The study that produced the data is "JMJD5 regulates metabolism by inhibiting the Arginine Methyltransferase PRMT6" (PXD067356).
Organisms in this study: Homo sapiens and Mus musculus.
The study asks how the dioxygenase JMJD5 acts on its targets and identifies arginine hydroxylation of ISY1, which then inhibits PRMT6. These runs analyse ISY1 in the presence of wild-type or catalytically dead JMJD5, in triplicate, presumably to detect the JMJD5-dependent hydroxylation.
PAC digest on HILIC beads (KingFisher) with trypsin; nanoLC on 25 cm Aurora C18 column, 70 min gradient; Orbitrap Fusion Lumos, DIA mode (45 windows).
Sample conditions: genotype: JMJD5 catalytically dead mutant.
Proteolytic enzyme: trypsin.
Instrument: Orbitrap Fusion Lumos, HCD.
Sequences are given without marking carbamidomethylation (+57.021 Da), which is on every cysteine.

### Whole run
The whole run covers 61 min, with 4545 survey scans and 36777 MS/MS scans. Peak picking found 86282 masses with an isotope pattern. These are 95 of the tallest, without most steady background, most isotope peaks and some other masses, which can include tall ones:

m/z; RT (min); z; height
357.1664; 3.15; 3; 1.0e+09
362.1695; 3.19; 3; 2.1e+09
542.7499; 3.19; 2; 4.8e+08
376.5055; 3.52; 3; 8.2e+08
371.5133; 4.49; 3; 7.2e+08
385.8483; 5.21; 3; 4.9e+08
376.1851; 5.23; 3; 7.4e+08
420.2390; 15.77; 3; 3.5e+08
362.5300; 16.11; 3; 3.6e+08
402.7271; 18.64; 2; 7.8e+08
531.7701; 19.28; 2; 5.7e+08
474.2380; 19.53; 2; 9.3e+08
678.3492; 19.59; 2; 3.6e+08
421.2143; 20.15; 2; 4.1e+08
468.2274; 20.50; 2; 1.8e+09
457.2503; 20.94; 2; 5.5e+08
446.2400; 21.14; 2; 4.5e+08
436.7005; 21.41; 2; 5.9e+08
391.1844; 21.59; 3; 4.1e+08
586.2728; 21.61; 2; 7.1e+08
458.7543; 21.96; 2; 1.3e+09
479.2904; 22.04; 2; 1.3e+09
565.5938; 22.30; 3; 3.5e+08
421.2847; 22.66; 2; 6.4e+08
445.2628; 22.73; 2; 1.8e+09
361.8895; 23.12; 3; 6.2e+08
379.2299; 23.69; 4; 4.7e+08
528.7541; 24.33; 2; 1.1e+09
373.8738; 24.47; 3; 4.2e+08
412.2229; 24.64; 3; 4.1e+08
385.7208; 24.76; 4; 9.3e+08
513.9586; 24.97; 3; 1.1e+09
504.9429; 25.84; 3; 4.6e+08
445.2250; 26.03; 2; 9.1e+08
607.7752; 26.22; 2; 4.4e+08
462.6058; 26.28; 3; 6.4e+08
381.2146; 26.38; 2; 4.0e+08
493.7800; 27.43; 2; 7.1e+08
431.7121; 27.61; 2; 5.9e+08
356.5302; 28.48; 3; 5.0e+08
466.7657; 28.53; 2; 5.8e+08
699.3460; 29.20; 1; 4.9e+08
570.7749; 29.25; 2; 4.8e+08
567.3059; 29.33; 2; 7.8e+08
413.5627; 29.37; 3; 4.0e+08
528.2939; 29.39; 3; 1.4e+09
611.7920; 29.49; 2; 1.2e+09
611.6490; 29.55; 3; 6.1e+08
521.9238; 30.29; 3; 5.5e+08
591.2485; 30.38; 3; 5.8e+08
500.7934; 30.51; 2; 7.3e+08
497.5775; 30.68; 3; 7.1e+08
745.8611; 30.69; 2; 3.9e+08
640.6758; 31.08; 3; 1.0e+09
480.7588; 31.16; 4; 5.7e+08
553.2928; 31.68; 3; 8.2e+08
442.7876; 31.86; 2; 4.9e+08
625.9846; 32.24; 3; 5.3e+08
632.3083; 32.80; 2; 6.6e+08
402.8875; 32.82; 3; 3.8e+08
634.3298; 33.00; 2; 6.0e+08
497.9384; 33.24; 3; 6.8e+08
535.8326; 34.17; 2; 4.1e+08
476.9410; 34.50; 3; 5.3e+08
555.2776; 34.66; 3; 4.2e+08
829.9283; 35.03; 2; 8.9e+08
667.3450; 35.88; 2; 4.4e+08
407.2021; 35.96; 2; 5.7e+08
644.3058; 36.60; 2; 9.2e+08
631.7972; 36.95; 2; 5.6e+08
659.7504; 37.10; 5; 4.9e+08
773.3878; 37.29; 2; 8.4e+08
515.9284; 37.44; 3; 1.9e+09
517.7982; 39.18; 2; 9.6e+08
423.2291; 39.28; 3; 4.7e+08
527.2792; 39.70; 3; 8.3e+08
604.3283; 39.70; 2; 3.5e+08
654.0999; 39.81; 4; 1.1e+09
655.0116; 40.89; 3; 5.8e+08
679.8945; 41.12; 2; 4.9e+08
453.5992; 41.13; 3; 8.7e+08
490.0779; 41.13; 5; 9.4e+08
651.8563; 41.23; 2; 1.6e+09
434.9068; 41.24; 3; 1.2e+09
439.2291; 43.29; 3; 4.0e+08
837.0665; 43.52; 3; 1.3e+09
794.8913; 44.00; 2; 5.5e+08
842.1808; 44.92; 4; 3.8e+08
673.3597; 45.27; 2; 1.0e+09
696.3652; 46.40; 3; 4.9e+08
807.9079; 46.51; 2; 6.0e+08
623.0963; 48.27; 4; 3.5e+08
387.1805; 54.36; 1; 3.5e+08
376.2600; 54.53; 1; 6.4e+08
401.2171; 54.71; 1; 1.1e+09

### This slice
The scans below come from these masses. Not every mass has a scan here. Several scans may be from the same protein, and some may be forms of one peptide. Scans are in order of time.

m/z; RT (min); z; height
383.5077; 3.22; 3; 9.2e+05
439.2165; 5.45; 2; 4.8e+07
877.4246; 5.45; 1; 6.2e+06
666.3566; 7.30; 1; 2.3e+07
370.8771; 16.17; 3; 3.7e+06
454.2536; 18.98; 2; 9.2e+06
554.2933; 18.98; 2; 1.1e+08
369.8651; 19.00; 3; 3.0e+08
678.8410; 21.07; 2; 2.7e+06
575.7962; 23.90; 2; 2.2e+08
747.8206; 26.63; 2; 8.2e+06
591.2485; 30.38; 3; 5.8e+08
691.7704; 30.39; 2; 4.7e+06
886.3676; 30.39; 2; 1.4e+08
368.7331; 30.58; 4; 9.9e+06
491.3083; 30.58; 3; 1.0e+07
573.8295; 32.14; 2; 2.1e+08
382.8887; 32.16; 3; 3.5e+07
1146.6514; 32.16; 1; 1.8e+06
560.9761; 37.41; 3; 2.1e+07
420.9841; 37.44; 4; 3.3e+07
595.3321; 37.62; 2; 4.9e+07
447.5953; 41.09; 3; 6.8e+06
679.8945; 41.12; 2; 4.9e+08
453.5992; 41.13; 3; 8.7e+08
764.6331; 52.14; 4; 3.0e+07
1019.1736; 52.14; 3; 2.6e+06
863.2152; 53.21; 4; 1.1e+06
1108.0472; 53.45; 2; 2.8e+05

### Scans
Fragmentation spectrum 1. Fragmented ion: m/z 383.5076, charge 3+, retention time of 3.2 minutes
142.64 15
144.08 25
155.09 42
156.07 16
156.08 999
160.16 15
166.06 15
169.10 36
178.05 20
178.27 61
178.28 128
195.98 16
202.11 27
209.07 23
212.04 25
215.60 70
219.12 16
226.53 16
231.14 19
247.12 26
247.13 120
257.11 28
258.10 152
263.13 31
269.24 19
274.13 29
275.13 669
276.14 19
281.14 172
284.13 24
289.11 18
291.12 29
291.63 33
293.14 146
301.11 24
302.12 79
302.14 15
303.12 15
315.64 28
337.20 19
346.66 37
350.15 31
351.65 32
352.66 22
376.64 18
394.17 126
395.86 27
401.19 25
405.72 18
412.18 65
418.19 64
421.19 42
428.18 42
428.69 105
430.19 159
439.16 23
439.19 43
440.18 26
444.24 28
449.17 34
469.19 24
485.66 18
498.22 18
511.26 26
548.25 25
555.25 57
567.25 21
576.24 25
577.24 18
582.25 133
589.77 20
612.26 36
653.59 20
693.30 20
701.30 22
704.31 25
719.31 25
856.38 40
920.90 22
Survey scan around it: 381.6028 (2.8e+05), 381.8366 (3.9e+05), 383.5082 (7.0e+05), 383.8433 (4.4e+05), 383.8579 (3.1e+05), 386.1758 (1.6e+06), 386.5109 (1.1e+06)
What each peak is: 156.08 y1 | 215.60 y3 2+ | 275.13 y2-H2O | 284.13 y4 2+ | 293.14 y2 | 351.65 b6-NH3 2+ | 352.66 y5 2+ | 412.18 y3-H2O | 428.18 b4-NH3 | 428.69 b7 2+ | 430.19 y3 | 567.25 y4 | 704.31 y5 | 856.38 b7
Match: KDSNHHHHH (0.95)
Protein: Peregrin (BRPF1, P55201)

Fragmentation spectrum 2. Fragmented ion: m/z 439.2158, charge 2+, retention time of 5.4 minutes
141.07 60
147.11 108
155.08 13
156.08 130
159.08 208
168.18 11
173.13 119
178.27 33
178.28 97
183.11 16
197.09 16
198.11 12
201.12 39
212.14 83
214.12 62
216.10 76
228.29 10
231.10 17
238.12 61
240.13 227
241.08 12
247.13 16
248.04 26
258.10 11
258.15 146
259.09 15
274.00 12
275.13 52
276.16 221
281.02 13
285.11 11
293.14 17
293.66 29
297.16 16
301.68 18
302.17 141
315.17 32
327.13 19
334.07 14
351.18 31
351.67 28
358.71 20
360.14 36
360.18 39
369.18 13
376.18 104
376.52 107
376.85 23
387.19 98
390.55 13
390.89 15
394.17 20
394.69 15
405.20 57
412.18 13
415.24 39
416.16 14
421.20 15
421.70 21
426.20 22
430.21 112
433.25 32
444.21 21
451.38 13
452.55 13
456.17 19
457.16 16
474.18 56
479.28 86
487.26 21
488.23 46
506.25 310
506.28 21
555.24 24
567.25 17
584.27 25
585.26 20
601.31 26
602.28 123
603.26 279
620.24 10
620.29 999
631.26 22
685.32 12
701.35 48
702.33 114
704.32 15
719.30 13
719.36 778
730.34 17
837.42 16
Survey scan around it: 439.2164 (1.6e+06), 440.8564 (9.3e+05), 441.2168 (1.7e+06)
What each peak is: 141.07 b2-H2O | 147.11 y1 | 159.08 b2 | 173.13 internal TV-CO | 183.11 internal TV-H2O | 201.12 internal TV | 214.12 internal VN | 216.10 internal NT | 231.10 internal TE | 240.13 b3-H2O | 241.08 internal EE-H2O | 258.15 b3 | 259.09 internal EE | 276.16 y2 | 297.16 internal TVN-H2O | 315.17 internal TVN | 351.18 y6-H2O 2+ | 351.67 y6-NH3 2+ | 360.14 internal TEE | 360.18 y6 2+ | 387.19 y3-H2O | 405.20 y3 | 430.21 precursor-H2O 2+ | 444.21 internal VNTE | 474.18 internal NTEE | 488.23 y4-H2O | 506.25 y4 | 584.27 b6-H2O | 602.28 b6 | 603.26 y5-NH3 | 620.29 y5 | 701.35 y6-H2O | 702.33 y6-NH3 | 719.36 y6
Match: GTVNTEEK (0.99)
Protein: RNA-binding protein 25 (RBM25, P49756)

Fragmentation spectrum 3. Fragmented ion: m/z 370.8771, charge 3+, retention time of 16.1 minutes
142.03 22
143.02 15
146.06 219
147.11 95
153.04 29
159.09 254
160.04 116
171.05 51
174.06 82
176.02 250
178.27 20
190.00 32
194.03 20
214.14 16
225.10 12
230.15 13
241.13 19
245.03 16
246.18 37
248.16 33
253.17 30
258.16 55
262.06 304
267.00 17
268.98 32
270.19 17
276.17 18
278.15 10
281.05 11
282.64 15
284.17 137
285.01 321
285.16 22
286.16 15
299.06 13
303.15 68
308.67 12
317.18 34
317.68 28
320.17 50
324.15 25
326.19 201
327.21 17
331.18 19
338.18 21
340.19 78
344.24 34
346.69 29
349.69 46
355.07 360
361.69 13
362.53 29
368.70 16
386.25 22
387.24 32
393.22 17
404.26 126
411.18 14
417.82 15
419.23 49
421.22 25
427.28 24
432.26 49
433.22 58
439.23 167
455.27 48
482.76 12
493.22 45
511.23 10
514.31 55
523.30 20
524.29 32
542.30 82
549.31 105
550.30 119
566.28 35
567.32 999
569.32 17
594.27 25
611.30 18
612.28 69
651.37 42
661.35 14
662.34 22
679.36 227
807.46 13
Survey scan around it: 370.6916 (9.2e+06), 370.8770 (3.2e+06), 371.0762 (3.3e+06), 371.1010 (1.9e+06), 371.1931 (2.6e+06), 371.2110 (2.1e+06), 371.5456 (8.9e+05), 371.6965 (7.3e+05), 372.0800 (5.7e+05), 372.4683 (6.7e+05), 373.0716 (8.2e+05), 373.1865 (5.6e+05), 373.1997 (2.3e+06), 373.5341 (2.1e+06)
What each peak is: 147.11 y1 | 159.09 W immonium | 246.18 y2 | 253.17 b2-NH3 | 270.19 b2 | 285.16 y4 2+ | 327.21 b3 | 331.18 b6-H2O 2+ | 340.19 b6 2+ | 421.22 y7 2+ | 427.28 a4 | 432.26 y3 | 433.22 b7 2+ | 455.27 b4 | 482.76 b8 2+ | 514.31 a5 | 524.29 b5-H2O | 542.30 b5 | 569.32 y4 | 651.37 a6 | 661.35 b6-H2O | 662.34 b6-NH3 | 679.36 b6
Match: LRGQSHWVK (0.99)
Protein: Nucleoporin SEH1 (SEH1L, Q96EE3)

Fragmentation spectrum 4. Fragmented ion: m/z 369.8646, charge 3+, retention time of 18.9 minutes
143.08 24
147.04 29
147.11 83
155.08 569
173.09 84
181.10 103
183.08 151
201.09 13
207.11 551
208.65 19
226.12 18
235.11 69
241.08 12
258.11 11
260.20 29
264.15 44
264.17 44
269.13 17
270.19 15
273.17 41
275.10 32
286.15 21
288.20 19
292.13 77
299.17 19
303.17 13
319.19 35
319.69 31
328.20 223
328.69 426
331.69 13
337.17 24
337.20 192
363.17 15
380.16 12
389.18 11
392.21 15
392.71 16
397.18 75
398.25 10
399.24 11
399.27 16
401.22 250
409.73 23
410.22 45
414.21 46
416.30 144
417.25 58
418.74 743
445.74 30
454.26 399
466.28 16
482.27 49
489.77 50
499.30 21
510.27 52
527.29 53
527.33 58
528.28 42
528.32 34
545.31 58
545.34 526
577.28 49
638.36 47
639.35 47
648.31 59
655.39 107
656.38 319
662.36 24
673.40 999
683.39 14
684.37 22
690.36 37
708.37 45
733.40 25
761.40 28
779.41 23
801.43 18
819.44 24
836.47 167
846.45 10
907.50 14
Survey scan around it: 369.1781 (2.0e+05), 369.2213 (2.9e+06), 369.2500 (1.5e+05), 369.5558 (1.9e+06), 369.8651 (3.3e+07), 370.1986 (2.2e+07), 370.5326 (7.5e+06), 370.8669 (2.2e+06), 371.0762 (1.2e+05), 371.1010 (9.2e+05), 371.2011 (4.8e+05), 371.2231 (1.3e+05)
What each peak is: 143.08 internal AA | 147.11 y1 | 173.09 a2 | 183.08 b2-H2O | 201.09 b2 | 207.11 internal AY-CO | 208.65 y3 2+ | 235.11 internal AY | 258.11 internal QE | 260.20 y2 | 264.17 y4-H2O 2+ | 270.19 internal RL | 273.17 y4 2+ | 286.15 internal ER | 292.13 internal YQ | 303.17 y7 3+ | 328.20 y5-H2O 2+ | 328.69 y5-NH3 2+ | 337.20 y5 2+ | 363.17 internal AYQ | 399.24 internal ERL | 399.27 y3-NH3 | 409.73 y6-H2O 2+ | 410.22 y6-NH3 2+ | 414.21 internal QER | 416.30 y3 | 418.74 y6 2+ | 445.74 y7-NH3 2+ | 454.26 y7 2+ | 489.77 y8 2+ | 527.29 internal QERL | 527.33 y4-H2O | 528.32 y4-NH3 | 545.34 y4 | 577.28 internal YQER | 655.39 y5-H2O | 656.38 y5-NH3 | 673.40 y5 | 819.44 y6-NH3 | 836.47 y6 | 907.50 y7
Match: EAAYQERLK (0.99)
Protein: RNA-binding protein 25 (RBM25, P49756)

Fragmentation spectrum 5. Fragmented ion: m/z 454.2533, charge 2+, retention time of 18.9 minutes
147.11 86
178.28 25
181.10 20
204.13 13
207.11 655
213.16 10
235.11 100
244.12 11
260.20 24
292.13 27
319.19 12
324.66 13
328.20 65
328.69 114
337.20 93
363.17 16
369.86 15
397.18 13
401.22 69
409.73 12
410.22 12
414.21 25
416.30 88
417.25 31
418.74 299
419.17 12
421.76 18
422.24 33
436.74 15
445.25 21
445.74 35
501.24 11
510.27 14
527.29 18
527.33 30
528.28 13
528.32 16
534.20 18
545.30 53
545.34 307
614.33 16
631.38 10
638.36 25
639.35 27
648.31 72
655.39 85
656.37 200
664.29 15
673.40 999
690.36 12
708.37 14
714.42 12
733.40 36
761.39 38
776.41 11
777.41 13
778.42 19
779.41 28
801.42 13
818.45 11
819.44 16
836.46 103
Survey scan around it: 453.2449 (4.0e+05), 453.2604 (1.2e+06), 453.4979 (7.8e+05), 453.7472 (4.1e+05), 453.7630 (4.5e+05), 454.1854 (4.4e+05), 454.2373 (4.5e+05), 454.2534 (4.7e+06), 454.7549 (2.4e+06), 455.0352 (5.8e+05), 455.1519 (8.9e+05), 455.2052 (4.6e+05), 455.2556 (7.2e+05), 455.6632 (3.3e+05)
Against scan 4, the neutral mass is about 200.08 Da lighter. The two peak together, so the shorter may have broken off the longer in the ion source. Recurring here: scan 4's y1, y2, y3, y4, y5, y5 2+, y6 and y6 2+.
What each peak is: 147.11 y1 | 207.11 a2 | 235.11 b2 | 260.20 y2 | 292.13 internal YQ | 324.66 b5 2+ | 328.20 y5-H2O 2+ | 328.69 y5-NH3 2+ | 337.20 y5 2+ | 363.17 b3 | 409.73 y6-H2O 2+ | 410.22 y6-NH3 2+ | 414.21 internal QER | 416.30 y3 | 418.74 y6 2+ | 445.25 precursor-H2O 2+ | 445.74 precursor-NH3 2+ | 527.29 internal QERL | 527.33 y4-H2O | 528.32 y4-NH3 | 545.34 y4 | 648.31 b5 | 655.39 y5-H2O | 656.37 y5-NH3 | 673.40 y5 | 733.40 a6 | 761.39 b6 | 818.45 y6-H2O | 819.44 y6-NH3 | 836.46 y6
Match: AYQERLK (0.99)
Protein: RNA-binding protein 25 (RBM25, P49756)

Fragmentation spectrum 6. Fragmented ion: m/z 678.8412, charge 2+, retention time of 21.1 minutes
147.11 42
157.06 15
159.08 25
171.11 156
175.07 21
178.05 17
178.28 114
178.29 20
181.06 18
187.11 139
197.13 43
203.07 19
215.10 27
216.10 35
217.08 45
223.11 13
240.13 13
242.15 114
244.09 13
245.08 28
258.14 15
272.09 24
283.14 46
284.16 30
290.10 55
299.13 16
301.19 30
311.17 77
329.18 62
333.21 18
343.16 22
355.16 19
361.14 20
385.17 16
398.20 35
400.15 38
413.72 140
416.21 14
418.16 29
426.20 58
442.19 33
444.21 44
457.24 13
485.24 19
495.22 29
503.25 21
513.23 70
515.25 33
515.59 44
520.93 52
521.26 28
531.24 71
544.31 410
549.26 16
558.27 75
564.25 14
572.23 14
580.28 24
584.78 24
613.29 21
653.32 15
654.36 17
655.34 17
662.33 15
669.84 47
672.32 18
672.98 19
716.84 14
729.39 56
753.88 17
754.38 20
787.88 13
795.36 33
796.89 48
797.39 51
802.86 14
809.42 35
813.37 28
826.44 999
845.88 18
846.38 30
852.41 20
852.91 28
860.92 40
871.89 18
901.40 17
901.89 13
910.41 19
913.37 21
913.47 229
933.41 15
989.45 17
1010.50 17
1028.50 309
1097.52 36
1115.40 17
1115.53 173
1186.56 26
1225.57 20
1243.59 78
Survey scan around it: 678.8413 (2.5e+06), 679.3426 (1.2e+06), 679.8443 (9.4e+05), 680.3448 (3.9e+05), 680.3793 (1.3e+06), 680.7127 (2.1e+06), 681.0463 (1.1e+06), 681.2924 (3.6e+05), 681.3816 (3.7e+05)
What each peak is: 147.11 y1 | 159.08 internal AS | 171.11 b2 | 175.07 internal SN(+0.98)-CO | 187.11 internal SV | 203.07 internal SN(+0.98) | 216.10 internal GAS | 242.15 b3 | 272.09 internal SN(+0.98)S-H2O | 283.14 internal PGQ | 290.10 internal SN(+0.98)S | 299.13 internal PNS | 301.19 a4 | 311.17 b4-H2O | 329.18 b4 | 333.21 y3 | 361.14 internal ASN(+0.98)S | 398.20 internal PNSV | 413.72 y8 2+ | 416.21 a5 | 426.20 b5-H2O | 444.21 b5 | 457.24 y9 2+ | 503.25 a6 | 513.23 b6-H2O | 531.24 b6 | 544.31 y5 | 549.26 y11-H2O 2+ | 558.27 y11 2+ | 584.78 y12-H2O 2+ | 613.29 y13-H2O 2+ | 654.36 y6-H2O | 655.34 y6-NH3 | 669.84 precursor-H2O 2+ | 729.39 y7 | 795.36 b9-H2O | 809.42 y8-NH3 | 813.37 b9 | 826.44 y8 | 913.47 y9 | 1010.50 y10-H2O | 1028.50 y10 | 1097.52 y11-H2O | 1115.53 y11 | 1186.56 y12 | 1225.57 y13-H2O | 1243.59 y13
Match: LGASN(+0.98)SPGQPNSVK (0.99)
Protein: RNA-binding protein 25 (RBM25, P49756)

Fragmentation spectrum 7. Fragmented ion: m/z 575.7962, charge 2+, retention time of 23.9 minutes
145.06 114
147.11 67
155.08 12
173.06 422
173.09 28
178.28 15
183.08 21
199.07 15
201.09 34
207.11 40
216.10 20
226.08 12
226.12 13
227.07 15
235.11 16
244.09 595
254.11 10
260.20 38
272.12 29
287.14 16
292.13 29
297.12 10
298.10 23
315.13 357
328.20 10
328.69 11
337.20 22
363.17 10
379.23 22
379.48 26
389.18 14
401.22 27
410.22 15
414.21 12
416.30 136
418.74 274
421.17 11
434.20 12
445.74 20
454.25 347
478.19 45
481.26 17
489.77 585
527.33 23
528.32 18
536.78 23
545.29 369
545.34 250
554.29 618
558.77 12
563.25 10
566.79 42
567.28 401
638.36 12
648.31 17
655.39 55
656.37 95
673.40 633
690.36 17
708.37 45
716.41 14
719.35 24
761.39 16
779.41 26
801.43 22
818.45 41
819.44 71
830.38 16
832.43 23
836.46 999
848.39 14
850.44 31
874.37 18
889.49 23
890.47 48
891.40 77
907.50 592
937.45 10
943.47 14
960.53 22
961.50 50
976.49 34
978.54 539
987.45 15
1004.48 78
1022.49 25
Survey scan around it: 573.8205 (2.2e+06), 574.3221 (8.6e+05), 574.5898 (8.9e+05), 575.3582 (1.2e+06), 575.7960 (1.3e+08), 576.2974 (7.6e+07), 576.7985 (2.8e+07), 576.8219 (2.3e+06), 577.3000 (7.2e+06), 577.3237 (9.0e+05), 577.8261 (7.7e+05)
Relative to scan 4, the neutral mass is about 43.01 Da heavier. Recurring here: that scan's y4, y5, y5 2+, y6, y6 2+, y7, y7 2+ and y8 2+. Moved by the same mass: scan 4's b2 to 244.09.
What each peak is: 145.06 a1 | 147.11 y1 | 173.06 b1 | 207.11 internal AY-CO | 216.10 a2 | 226.08 b2-H2O | 235.11 internal AY | 244.09 b2 | 260.20 y2 | 287.14 a3 | 292.13 internal YQ | 297.12 b3-H2O | 315.13 b3 | 328.20 y5-H2O 2+ | 328.69 y5-NH3 2+ | 337.20 y5 2+ | 363.17 internal AYQ | 410.22 y6-NH3 2+ | 414.21 internal QER | 416.30 y3 | 418.74 y6 2+ | 421.17 internal YQE | 434.20 internal AAYQ | 445.74 y7-NH3 2+ | 454.25 y7 2+ | 478.19 b4 | 481.26 y8-NH3 2+ | 489.77 y8 2+ | 527.33 y4-H2O | 528.32 y4-NH3 | 545.34 y4 | 566.79 precursor-H2O 2+ | 567.28 precursor-NH3 2+ | 655.39 y5-H2O | 656.37 y5-NH3 | 673.40 y5 | 818.45 y6-H2O | 819.44 y6-NH3 | 836.46 y6 | 874.37 b7-NH3 | 889.49 y7-H2O | 890.47 y7-NH3 | 891.40 b7 | 907.50 y7 | 960.53 y8-H2O | 961.50 y8-NH3 | 976.49 a8 | 978.54 y8 | 987.45 b8-NH3 | 1004.48 b8
Match: (+43.01)-EAAYQERLK (0.90)
Protein: RNA-binding protein 25 (RBM25, P49756)

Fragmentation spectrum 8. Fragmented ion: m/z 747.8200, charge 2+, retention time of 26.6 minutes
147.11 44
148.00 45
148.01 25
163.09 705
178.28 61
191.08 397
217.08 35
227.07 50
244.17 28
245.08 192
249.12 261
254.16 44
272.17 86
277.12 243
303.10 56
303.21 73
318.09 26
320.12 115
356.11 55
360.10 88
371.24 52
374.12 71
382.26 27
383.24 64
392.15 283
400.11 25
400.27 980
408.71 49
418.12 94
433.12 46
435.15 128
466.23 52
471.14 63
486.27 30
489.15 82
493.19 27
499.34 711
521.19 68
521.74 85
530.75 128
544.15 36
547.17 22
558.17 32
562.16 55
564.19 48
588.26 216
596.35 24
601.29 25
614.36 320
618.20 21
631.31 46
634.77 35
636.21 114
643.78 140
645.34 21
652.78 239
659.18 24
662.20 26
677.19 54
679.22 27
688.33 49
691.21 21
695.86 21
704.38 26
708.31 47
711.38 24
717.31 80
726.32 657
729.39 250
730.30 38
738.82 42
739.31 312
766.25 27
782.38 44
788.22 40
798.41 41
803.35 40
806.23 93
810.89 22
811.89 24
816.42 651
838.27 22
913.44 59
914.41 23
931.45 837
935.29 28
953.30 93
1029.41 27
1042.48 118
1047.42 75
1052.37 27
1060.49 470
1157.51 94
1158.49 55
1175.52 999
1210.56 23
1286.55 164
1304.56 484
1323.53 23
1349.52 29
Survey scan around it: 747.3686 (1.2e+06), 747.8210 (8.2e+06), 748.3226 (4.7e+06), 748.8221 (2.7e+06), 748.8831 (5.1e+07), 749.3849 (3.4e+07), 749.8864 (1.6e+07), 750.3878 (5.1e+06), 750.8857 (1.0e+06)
What each peak is: 147.11 y1 | 163.09 a1 | 191.08 b1 | 217.08 internal ED-CO | 227.07 internal ED-H2O | 245.08 internal ED | 254.16 internal PR | 303.21 y2 | 318.09 internal DSD | 320.12 b2 | 356.11 internal EDE-H2O | 360.10 internal DED | 374.12 internal EDE | 382.26 y3-H2O | 383.24 y3-NH3 | 400.27 y3 | 408.71 y7 2+ | 433.12 internal DSDD | 435.15 b3 | 466.23 y8 2+ | 489.15 internal EDED | 499.34 y4 | 521.74 y9-H2O 2+ | 530.75 y9 2+ | 564.19 b4 | 588.26 y10 2+ | 596.35 y5-H2O | 614.36 y5 | 643.78 y11-H2O 2+ | 652.78 y11 2+ | 679.22 b5 | 711.38 y6-H2O | 729.39 y6 | 738.82 precursor-H2O 2+ | 739.31 precursor-NH3 2+ | 766.25 b6 | 798.41 y7-H2O | 816.42 y7 | 913.44 y8-H2O | 914.41 y8-NH3 | 931.45 y8 | 1042.48 y9-H2O | 1060.49 y9 | 1157.51 y10-H2O | 1158.49 y10-NH3 | 1175.52 y10 | 1286.55 y11-H2O | 1304.56 y11
Match: (+43.01)-FEDEDSDDVPRK (0.70) or something unlisted (0.30)
Protein: RNA-binding protein 25 (RBM25, P49756), if the peptide is right

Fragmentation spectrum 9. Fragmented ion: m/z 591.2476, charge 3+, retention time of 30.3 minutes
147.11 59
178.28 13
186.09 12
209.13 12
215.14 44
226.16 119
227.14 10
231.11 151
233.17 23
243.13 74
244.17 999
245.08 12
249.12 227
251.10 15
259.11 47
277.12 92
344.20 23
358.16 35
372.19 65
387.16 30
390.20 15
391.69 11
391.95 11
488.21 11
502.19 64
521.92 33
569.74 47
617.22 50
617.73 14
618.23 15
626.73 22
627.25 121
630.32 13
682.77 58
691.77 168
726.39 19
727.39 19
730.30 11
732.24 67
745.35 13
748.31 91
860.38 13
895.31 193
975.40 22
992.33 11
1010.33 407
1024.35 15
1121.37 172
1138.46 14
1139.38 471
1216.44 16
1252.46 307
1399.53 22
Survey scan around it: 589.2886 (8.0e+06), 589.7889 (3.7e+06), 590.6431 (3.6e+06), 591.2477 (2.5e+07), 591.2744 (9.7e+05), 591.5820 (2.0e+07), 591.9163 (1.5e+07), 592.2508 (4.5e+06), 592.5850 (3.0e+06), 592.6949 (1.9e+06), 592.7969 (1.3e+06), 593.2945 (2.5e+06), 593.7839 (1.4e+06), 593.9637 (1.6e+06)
What each peak is: 147.11 y1 | 215.14 internal LE-CO | 226.16 y2-H2O | 227.14 y2-NH3 | 243.13 internal LE | 244.17 y2 | 245.08 internal ED | 249.12 a2 | 259.11 b2-H2O | 277.12 b2 | 358.16 internal LED | 372.19 b3-H2O | 387.16 internal DDR | 390.20 b3 | 488.21 y8 2+ | 502.19 internal DDDR | 569.74 y9 2+ | 627.25 y10 2+ | 630.32 y5 | 682.77 y11-H2O 2+ | 691.77 y11 2+ | 745.35 y6 | 748.31 y12 2+ | 860.38 y7 | 975.40 y8 | 1138.46 y9
Match: EFLEDYDDDRDDPK (0.99)
Protein: RNA-binding protein 25 (RBM25, P49756)

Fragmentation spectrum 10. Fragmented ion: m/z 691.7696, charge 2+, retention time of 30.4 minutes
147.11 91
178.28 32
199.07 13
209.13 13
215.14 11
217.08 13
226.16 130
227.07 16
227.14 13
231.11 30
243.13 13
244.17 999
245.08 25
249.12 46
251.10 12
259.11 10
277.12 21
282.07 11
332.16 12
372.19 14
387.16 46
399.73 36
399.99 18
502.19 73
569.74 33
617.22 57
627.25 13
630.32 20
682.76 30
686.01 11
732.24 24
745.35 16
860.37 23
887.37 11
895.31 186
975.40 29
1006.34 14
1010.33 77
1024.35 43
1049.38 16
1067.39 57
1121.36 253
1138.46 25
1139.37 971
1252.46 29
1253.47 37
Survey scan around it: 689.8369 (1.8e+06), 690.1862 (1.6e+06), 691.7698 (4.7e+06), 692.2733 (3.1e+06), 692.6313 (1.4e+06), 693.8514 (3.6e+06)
Against scan 9, this peptide measures about 389.20 Da lighter. The two peak together, so the shorter may have broken off the longer in the ion source. Recurring here: that scan's y2, y5, y6, y7, y8, y9, y9 2+ and y10 2+.
What each peak is: 147.11 y1 | 217.08 a2 | 226.16 y2-H2O | 227.07 b2-H2O | 227.14 y2-NH3 | 244.17 y2 | 245.08 b2 | 387.16 internal DDR | 502.19 internal DDDR | 569.74 y9 2+ | 627.25 y10 2+ | 630.32 y5 | 682.76 precursor-H2O 2+ | 745.35 y6 | 860.37 y7 | 975.40 y8 | 1006.34 b8-H2O | 1024.35 b8 | 1121.36 b9-H2O | 1138.46 y9 | 1139.37 b9
Match: EDYDDDRDDPK (0.99)
Protein: RNA-binding protein 25 (RBM25, P49756)

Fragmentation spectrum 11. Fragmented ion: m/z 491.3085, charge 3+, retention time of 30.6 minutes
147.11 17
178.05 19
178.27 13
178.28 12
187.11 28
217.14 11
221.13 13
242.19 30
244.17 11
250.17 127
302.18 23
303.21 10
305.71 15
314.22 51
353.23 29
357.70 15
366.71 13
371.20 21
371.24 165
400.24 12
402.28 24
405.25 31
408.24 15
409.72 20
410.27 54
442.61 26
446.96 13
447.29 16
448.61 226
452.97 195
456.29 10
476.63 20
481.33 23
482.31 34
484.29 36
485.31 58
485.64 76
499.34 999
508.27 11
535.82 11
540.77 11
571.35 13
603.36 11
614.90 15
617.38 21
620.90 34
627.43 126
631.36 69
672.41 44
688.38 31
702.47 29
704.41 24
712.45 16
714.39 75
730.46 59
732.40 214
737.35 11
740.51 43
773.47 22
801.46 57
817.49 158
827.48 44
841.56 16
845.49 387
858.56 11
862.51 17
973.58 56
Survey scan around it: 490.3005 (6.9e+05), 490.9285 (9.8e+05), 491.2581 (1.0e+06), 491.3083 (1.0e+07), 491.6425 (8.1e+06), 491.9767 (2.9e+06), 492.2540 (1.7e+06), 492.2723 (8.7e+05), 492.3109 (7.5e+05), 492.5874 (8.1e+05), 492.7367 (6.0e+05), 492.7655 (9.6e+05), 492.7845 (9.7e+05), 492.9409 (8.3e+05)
What each peak is: 147.11 y1 | 187.11 a2 | 242.19 internal LK | 250.17 y4 2+ | 303.21 y2 | 305.71 y5-NH3 2+ | 314.22 y5 2+ | 353.23 internal PVR | 357.70 b6-H2O 2+ | 366.71 b6 2+ | 371.20 b3 | 402.28 y3 | 452.97 y11 3+ | 456.29 a4 | 481.33 y4-H2O | 482.31 y4-NH3 | 484.29 b4 | 485.31 precursor-H2O 3+ | 485.64 precursor-NH3 3+ | 499.34 y4 | 535.82 b9 2+ | 603.36 a5 | 620.90 y10-NH3 2+ | 627.43 y5 | 631.36 b5 | 704.41 a6 | 714.39 b6-H2O | 732.40 b6 | 740.51 y6 | 817.49 a7 | 827.48 b7-H2O | 841.56 y7 | 845.49 b7 | 973.58 b8
Match: DVRIFTLKPVRK (0.99)
Protein: Nucleoporin SEH1 (SEH1L, Q96EE3)

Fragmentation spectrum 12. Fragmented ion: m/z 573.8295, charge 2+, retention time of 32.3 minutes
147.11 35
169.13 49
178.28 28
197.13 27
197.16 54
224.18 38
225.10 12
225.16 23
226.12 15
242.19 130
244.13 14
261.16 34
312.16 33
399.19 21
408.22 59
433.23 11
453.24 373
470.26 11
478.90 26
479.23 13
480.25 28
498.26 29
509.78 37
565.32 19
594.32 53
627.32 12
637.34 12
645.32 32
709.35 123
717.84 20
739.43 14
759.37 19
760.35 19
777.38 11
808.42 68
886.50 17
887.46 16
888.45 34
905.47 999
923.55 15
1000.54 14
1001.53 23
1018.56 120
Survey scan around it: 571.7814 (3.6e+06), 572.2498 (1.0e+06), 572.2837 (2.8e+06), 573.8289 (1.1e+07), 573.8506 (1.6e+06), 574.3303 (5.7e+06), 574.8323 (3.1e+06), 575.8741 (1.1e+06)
What each peak is: 147.11 y1 | 169.13 internal PV-CO | 197.13 internal PV | 224.18 b2-H2O | 225.16 b2-NH3 | 242.19 b2 | 244.13 y2-NH3 | 261.16 y2 | 312.16 internal PVD | 399.19 internal PVDS | 408.22 y3 | 453.24 y8 2+ | 498.26 internal PVDSV | 509.78 y9 2+ | 565.32 precursor-NH3 2+ | 594.32 y5 | 645.32 internal PVDSVF | 709.35 y6 | 739.43 b7 | 808.42 y7 | 886.50 b8 | 887.46 y8-H2O | 888.45 y8-NH3 | 905.47 y8 | 1000.54 b9 | 1001.53 y9-NH3 | 1018.56 y9
Match: KLPVDSVFNK (0.99)
Protein: RNA-binding protein 25 (RBM25, P49756)

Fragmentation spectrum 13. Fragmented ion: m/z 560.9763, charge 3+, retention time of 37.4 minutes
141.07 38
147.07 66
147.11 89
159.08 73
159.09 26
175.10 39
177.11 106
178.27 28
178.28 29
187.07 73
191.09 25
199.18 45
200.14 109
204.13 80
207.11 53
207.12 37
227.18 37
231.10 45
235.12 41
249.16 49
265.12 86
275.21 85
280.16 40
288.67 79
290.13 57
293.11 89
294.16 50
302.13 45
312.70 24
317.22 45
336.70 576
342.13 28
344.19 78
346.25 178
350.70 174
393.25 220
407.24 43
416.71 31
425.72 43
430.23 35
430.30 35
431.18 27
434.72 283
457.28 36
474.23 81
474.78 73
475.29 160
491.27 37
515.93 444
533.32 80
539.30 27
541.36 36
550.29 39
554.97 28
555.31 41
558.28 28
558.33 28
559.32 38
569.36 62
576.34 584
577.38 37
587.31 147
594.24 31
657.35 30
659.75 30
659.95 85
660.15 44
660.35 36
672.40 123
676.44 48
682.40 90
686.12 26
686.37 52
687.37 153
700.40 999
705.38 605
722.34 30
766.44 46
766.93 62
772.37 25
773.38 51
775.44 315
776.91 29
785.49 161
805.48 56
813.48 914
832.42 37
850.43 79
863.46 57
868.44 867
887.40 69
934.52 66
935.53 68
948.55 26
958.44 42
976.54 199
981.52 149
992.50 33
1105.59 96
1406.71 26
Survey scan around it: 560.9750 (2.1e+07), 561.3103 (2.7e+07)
What each peak is: 147.11 y1 | 159.09 W immonium | 199.18 internal LL-CO | 200.14 internal AK | 227.18 internal LL | 231.10 internal ET | 265.12 internal YE-CO | 275.21 y2 | 288.67 y5 2+ | 290.13 a2 | 293.11 internal YE | 294.16 b4 2+ | 302.13 internal TEA | 344.19 y6-H2O 2+ | 346.25 y3 | 350.70 b5 2+ | 407.24 b6 2+ | 425.72 y7-H2O 2+ | 431.18 internal ETEA | 434.72 y7 2+ | 457.28 y4-H2O | 474.23 b3 | 475.29 y4 | 491.27 y8 2+ | 554.97 precursor-H2O 3+ | 555.31 precursor-NH3 3+ | 558.33 y5-H2O | 559.32 a4 | 569.36 internal WRLL | 576.34 y5 | 587.31 b4 | 672.40 a5 | 682.40 y11 2+ | 687.37 y6-H2O | 700.40 b5 | 705.38 y6 | 766.44 y12-H2O 2+ | 766.93 y12-NH3 2+ | 775.44 y12 2+ | 785.49 a6 | 813.48 b6 | 850.43 y7-H2O | 868.44 y7 | 948.55 a7 | 976.54 b7 | 981.52 y8 | 1105.59 b8 | 1406.71 b11
Match: MWRLLIYETEAKK (0.99)
Protein: RNA-binding protein 25 (RBM25, P49756)
Likely co-fragmented peptide: GEEEVFLIGK/2 at m/z 560.80, with 187.07 b2 | 204.13 y2 | 317.22 y3 | 430.30 y4 | 676.44 y6 | 805.48 y7 | 934.52 y8

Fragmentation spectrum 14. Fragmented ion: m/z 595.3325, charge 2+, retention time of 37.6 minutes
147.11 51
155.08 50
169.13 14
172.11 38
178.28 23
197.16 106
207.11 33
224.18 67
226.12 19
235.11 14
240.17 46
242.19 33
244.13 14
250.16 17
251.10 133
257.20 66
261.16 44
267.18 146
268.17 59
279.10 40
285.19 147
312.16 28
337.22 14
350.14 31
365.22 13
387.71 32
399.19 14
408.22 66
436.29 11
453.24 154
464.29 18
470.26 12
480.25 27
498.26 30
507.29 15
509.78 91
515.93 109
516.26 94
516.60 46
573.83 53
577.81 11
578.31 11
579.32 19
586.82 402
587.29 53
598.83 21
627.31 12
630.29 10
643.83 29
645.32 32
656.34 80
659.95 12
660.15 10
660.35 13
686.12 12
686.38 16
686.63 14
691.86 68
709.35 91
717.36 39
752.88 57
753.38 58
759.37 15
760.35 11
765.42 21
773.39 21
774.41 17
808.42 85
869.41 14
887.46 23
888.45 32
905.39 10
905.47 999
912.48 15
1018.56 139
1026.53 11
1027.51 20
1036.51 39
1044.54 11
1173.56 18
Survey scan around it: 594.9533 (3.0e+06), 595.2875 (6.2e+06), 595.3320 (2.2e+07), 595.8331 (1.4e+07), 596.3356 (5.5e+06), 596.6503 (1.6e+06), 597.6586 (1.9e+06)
Against scan 12, the neutral mass is about 43.01 Da heavier. The peaks in common include scan 12's y2, y3, y6, y7, y8, y8 2+, y9 and y9 2+. Shifted by that mass: scan 12's b2 to 285.19.
What each peak is: 147.11 y1 | 172.11 b1 | 244.13 y2-NH3 | 257.20 a2 | 261.16 y2 | 267.18 b2-H2O | 268.17 b2-NH3 | 285.19 b2 | 312.16 internal PVD | 365.22 b3-NH3 | 399.19 internal PVDS | 408.22 y3 | 453.24 y8 2+ | 464.29 b4-NH3 | 498.26 internal PVDSV | 507.29 y4 | 509.78 y9 2+ | 579.32 b5-NH3 | 586.82 precursor-NH3 2+ | 645.32 internal PVDSVF | 709.35 y6 | 765.42 b7-NH3 | 808.42 y7 | 887.46 y8-H2O | 888.45 y8-NH3 | 905.47 y8 | 912.48 b8-NH3 | 1018.56 y9 | 1026.53 b9-NH3
Match: (+43.01)-KLPVDSVFNK (0.90)
Protein: RNA-binding protein 25 (RBM25, P49756)

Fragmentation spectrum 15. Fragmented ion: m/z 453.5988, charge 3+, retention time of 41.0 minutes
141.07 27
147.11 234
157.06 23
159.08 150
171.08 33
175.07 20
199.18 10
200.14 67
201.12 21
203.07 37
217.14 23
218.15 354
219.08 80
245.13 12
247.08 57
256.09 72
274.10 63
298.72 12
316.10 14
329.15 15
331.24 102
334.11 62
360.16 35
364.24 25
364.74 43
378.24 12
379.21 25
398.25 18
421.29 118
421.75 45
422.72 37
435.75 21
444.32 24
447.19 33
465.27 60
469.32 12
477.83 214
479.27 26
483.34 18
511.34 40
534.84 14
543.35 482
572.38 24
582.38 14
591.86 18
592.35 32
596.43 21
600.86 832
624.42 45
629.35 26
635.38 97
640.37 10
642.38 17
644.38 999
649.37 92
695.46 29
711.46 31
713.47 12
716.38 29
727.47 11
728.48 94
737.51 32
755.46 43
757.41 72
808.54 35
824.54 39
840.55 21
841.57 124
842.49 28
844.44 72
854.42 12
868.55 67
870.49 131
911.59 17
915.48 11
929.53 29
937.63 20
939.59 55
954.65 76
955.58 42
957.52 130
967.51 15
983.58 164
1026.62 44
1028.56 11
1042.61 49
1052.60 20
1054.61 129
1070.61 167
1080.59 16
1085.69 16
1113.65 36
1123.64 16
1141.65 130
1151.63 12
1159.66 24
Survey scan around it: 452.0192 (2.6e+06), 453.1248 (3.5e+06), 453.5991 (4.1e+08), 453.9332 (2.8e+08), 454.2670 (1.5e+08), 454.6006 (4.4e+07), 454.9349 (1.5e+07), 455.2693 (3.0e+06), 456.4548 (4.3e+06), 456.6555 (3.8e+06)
What each peak is: 141.07 b2-H2O | 147.11 y1 | 159.08 b2 | 175.07 internal SD-CO | 200.14 y2-H2O | 201.12 y2-NH3 | 203.07 internal SD | 217.14 internal ML-CO | 218.15 y2 | 219.08 internal DM-CO | 245.13 internal ML | 247.08 internal DM | 256.09 b3-H2O | 274.10 b3 | 316.10 internal SDM-H2O | 331.24 y3 | 334.11 internal SDM | 360.16 internal DML | 364.74 y6 2+ | 398.25 internal IRQ | 421.29 y7 2+ | 444.32 y4 | 447.19 internal SDML | 469.32 y8-NH3 2+ | 477.83 y8 2+ | 511.34 internal LIRQ | 534.84 y9-NH3 2+ | 543.35 y9 2+ | 572.38 y5 | 591.86 y10-H2O 2+ | 592.35 y10-NH3 2+ | 600.86 y10 2+ | 635.38 y11-H2O 2+ | 644.38 y11 2+ | 711.46 y6-NH3 | 728.48 y6 | 824.54 y7-NH3 | 841.57 y7 | 915.48 b8 | 937.63 y8-NH3 | 954.65 y8 | 1028.56 b9 | 1085.69 y9 | 1113.65 a10 | 1123.64 b10-H2O | 1141.65 b10
Match: ASDMLIRQLLAK (0.99)
Protein: RNA-binding protein 25 (RBM25, P49756)

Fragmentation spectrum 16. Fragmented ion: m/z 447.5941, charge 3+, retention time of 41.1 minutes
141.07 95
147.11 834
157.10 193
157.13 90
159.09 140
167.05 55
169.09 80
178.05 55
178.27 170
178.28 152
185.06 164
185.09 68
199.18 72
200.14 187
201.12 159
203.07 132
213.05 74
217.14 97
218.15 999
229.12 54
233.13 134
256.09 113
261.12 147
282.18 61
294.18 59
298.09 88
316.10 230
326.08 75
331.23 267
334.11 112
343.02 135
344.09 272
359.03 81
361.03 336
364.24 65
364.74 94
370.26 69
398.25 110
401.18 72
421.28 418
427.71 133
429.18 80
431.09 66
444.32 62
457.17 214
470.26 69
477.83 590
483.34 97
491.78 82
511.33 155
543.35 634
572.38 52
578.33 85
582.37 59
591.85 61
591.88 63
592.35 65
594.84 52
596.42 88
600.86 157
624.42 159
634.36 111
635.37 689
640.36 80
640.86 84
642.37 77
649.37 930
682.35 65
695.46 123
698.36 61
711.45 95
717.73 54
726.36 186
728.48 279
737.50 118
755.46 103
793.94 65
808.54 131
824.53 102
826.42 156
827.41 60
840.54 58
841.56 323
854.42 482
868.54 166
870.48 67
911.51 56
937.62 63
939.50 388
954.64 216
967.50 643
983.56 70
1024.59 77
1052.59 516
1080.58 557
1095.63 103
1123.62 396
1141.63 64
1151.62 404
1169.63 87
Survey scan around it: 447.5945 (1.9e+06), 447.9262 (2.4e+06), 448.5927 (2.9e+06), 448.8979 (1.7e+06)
Relative to scan 15, this peptide measures about 18.01 Da lighter. The peaks in common include scan 15's y6, y6 2+, y7, y7 2+, y8, y8 2+, y9 2+ and y10 2+. Moved by the same mass, divided by the ion's charge: scan 15's b2 to 141.07, b3 to 256.09, b10 to 1123.62, y11 2+ to 635.37.
What each peak is: 141.07 b2 | 147.11 y1 | 200.14 y2-H2O | 201.12 y2-NH3 | 218.15 y2 | 256.09 b3 | 298.09 internal S(-18.01)DM-H2O | 316.10 internal S(-18.01)DM | 331.23 y3 | 364.74 y6 2+ | 398.25 internal IRQ | 421.28 y7 2+ | 429.18 internal S(-18.01)DML | 444.32 y4 | 477.83 y8 2+ | 511.33 internal LIRQ | 543.35 y9 2+ | 572.38 y5 | 591.85 y10-H2O 2+ | 592.35 y10-NH3 2+ | 600.86 y10 2+ | 635.37 y11 2+ | 711.45 y6-NH3 | 728.48 y6 | 824.53 y7-NH3 | 841.56 y7 | 937.62 y8-NH3 | 954.64 y8 | 1095.63 a10 | 1123.62 b10
Match: AS(-18.01)DMLIRQLLAK (0.85) or ASD(-18.01)MLIRQLLAK (0.05)
Too few site-determining ions to place the modification firmly.
Protein: RNA-binding protein 25 (RBM25, P49756)

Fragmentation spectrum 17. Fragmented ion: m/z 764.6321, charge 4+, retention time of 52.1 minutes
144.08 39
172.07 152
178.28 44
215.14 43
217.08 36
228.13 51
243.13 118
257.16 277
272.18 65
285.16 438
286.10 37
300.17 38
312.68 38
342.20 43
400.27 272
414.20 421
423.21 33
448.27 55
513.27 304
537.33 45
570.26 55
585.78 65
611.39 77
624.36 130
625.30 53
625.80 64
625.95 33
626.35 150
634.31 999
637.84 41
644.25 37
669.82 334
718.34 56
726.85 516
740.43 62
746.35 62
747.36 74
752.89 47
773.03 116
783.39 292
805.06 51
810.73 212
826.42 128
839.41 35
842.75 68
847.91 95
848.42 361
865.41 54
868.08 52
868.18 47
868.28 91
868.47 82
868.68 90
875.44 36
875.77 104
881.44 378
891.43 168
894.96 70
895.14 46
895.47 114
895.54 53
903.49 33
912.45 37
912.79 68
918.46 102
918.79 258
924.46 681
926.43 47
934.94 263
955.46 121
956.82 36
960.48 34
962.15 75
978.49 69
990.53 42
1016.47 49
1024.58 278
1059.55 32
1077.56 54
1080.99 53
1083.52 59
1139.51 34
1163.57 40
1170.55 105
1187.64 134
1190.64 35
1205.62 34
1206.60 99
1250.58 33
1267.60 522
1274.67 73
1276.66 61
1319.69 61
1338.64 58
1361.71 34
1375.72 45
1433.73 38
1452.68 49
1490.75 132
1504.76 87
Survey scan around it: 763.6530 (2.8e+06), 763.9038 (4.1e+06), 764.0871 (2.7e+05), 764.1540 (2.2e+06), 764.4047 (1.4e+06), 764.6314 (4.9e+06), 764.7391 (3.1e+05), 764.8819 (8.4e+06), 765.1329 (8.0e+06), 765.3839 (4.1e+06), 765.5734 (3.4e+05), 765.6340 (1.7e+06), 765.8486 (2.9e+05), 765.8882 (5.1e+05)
What each peak is: 144.08 a2 | 172.07 b2 | 215.14 internal IE-CO | 217.08 internal SE | 228.13 internal LN | 243.13 internal IE | 257.16 a3 | 285.16 b3 | 312.68 y5 2+ | 342.20 internal IEV | 400.27 y3 | 414.20 b4 | 423.21 y11 3+ | 448.27 b8 2+ | 513.27 b5 | 537.33 y4 | 585.78 y10 2+ | 624.36 y5 | 625.30 y11-H2O 2+ | 625.80 y11-NH3 2+ | 626.35 b6 | 634.31 y11 2+ | 637.84 b11 2+ | 644.25 internal PSQESD | 669.82 y12 2+ | 718.34 y13-NH3 2+ | 726.85 y13 2+ | 773.03 y20 3+ | 783.39 y14 2+ | 810.73 y21 3+ | 826.42 y7 | 847.91 y15 2+ | 848.42 y22 3+ | 881.44 y23 3+ | 891.43 y16 2+ | 894.96 b16 2+ | 895.47 b16 2+ isotope | 895.54 b8 | 924.46 y24 3+ | 926.43 y17-NH3 2+ | 934.94 y17 2+ | 955.46 y8 | 962.15 y25 3+ | 978.49 b18-NH3 2+ | 1016.47 y18 2+ | 1024.58 b9 | 1080.99 y19 2+ | 1083.52 y9 | 1170.55 y10 | 1187.64 b10 | 1250.58 y11-NH3 | 1267.60 y11 | 1274.67 b11 | 1338.64 y12 | 1361.71 b12 | 1433.73 y25-H2O 2+ | 1452.68 y13 | 1490.75 b13
Match: (+43.01)-GAIEVLIREYSSELNAPSQESDSHPRK (0.90)
Protein: RNA-binding protein 25 (RBM25, P49756)

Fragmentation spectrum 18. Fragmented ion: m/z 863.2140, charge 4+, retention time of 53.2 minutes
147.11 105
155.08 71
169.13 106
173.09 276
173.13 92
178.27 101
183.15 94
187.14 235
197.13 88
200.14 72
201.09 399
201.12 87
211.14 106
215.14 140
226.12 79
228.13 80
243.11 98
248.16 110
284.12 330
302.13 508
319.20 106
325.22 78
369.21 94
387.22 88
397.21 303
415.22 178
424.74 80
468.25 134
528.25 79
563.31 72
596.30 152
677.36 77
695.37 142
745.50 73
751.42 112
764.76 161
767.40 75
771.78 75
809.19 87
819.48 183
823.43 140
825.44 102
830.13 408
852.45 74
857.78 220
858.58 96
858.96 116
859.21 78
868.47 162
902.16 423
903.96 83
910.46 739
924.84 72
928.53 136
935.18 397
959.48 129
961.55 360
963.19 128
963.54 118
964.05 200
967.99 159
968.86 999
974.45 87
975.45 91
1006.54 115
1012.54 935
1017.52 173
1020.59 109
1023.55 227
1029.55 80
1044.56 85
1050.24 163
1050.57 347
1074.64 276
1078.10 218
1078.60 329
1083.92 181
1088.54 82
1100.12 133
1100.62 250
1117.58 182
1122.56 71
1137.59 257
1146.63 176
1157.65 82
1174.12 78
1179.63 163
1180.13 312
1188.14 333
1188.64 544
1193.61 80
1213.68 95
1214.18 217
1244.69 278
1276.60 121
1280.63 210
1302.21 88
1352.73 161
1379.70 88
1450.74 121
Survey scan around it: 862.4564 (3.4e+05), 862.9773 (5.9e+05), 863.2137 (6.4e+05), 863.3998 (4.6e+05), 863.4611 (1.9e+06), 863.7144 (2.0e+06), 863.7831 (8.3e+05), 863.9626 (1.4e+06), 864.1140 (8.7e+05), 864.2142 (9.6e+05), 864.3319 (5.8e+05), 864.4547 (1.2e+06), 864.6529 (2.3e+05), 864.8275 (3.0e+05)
What each peak is: 147.11 y1 | 169.13 internal PV-CO | 173.09 a2 | 173.13 internal TV-CO | 187.14 internal TL-CO | 197.13 internal PV | 200.14 internal NL-CO | 201.09 b2 | 201.12 internal TV | 215.14 internal TL | 228.13 internal NL | 248.16 y2 | 284.12 b3-H2O | 302.13 b3 | 319.20 y3 | 387.22 a4 | 397.21 b4-H2O | 415.22 b4 | 528.25 b5-H2O | 764.76 y21 3+ | 819.48 y15 2+ | 830.13 y23 3+ | 858.96 precursor-NH3 4+ | 859.21 precursor-NH3 4+ isotope | 868.47 y24 3+ | 902.16 y25 3+ | 928.53 y17 2+ | 935.18 y26 3+ | 964.05 y18 2+ | 968.86 y27 3+ | 1012.54 y28 3+ | 1020.59 y19 2+ | 1050.24 y29 3+ | 1050.57 y29 3+ isotope | 1078.10 y20 2+ | 1078.60 y20 2+ isotope | 1083.92 y30 3+ | 1088.54 b21-H2O 2+ | 1146.63 y21 2+ | 1244.69 y23 2+ | 1302.21 y24 2+ | 1352.73 y25 2+
Match: AETLMTVTDPVHDIAFAPNLGRSFHILAIATK (0.99)
Protein: Nucleoporin SEH1 (SEH1L, Q96EE3)

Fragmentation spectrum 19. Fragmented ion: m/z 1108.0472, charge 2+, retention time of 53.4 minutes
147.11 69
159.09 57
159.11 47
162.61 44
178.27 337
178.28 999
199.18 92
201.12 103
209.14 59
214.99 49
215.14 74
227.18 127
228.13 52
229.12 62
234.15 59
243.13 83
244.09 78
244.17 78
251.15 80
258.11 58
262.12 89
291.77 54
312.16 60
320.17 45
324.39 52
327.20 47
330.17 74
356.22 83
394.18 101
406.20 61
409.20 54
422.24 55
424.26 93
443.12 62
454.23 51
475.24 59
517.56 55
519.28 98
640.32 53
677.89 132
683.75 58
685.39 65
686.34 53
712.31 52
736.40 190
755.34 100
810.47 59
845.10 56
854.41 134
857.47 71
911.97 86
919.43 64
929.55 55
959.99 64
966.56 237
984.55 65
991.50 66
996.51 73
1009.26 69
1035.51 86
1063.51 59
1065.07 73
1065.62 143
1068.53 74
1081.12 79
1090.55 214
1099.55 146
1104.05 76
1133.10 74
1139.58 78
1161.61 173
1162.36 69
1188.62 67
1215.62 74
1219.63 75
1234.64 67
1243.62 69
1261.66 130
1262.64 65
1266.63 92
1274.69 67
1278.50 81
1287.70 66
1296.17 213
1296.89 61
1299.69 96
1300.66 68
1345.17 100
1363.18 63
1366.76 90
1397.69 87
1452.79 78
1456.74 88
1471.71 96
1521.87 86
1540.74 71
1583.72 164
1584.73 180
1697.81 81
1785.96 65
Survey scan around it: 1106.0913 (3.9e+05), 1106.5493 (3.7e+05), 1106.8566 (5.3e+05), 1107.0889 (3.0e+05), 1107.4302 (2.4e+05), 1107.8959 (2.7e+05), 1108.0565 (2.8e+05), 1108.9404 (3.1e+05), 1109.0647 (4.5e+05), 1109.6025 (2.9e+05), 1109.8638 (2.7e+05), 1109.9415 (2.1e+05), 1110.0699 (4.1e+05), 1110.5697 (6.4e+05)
What each peak is: 147.11 y1 | 199.18 a2 | 227.18 b2 | 234.15 y2 | 356.22 b3 | 394.18 y3 | 475.24 y4-H2O | 519.28 b4 | 640.32 y5 | 755.34 y6 | 854.41 y7 | 1068.53 y9 | 1139.58 y10 | 1583.72 y14 | 1584.73 y14 isotope
Match: IIEYIGEEEATLVDFVCSK (0.99)
Protein: RNA-binding protein 25 (RBM25, P49756)

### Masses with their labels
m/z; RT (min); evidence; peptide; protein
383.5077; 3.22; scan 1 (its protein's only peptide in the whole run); KDSNHHHHH; BRPF1 (rests on one peptide)
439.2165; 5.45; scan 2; GTVNTEEK; RBM25
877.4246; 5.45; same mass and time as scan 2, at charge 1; GTVNTEEK; RBM25
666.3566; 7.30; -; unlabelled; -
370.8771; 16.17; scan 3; LRGQSHWVK; SEH1L
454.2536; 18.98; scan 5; AYQERLK; RBM25
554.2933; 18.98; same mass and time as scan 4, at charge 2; EAAYQERLK; RBM25
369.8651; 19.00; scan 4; EAAYQERLK; RBM25
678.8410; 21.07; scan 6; LGASN(+0.98)SPGQPNSVK; RBM25
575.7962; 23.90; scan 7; (+43.01)-EAAYQERLK; RBM25
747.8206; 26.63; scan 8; (+43.01)-FEDEDSDDVPRK (uncertain); RBM25, if the peptide is right
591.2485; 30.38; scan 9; EFLEDYDDDRDDPK; RBM25
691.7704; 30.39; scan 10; EDYDDDRDDPK; RBM25
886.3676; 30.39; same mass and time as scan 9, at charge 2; EFLEDYDDDRDDPK; RBM25
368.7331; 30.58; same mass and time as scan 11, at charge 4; DVRIFTLKPVRK; SEH1L
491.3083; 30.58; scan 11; DVRIFTLKPVRK; SEH1L
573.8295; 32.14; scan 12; KLPVDSVFNK; RBM25
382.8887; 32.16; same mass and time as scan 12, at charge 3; KLPVDSVFNK; RBM25
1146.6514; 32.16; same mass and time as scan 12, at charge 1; KLPVDSVFNK; RBM25
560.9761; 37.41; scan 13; MWRLLIYETEAKK; RBM25
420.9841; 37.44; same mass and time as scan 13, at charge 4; MWRLLIYETEAKK; RBM25
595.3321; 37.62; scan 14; (+43.01)-KLPVDSVFNK; RBM25
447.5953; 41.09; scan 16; AS(-18.01)DMLIRQLLAK (site uncertain); RBM25
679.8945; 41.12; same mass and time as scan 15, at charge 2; ASDMLIRQLLAK; RBM25
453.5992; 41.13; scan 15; ASDMLIRQLLAK; RBM25
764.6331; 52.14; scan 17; (+43.01)-GAIEVLIREYSSELNAPSQESDSHPRK; RBM25
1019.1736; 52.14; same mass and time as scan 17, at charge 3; (+43.01)-GAIEVLIREYSSELNAPSQESDSHPRK; RBM25
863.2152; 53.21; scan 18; AETLMTVTDPVHDIAFAPNLGRSFHILAIATK; SEH1L
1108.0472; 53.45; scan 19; IIEYIGEEEATLVDFVCSK; RBM25

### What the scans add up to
- Scans 2, 4, 5, 6, 7, 9, 10, 12, 13, 14, 15, 16, 17 and 19: 11 peptides of RNA-binding protein 25 (RBM25, P49756). These scans cover residues 98-109, 209-235, 454-462, 498-511, 672-685, 688-697, 727-734, 779-797 and 826-838 of its 843 residues. Scan 8 may belong here too.
- Scans 3, 11 and 18: 3 peptides of Nucleoporin SEH1 (SEH1L, Q96EE3). These scans cover residues 97-105 and 212-255 of its 360 residues.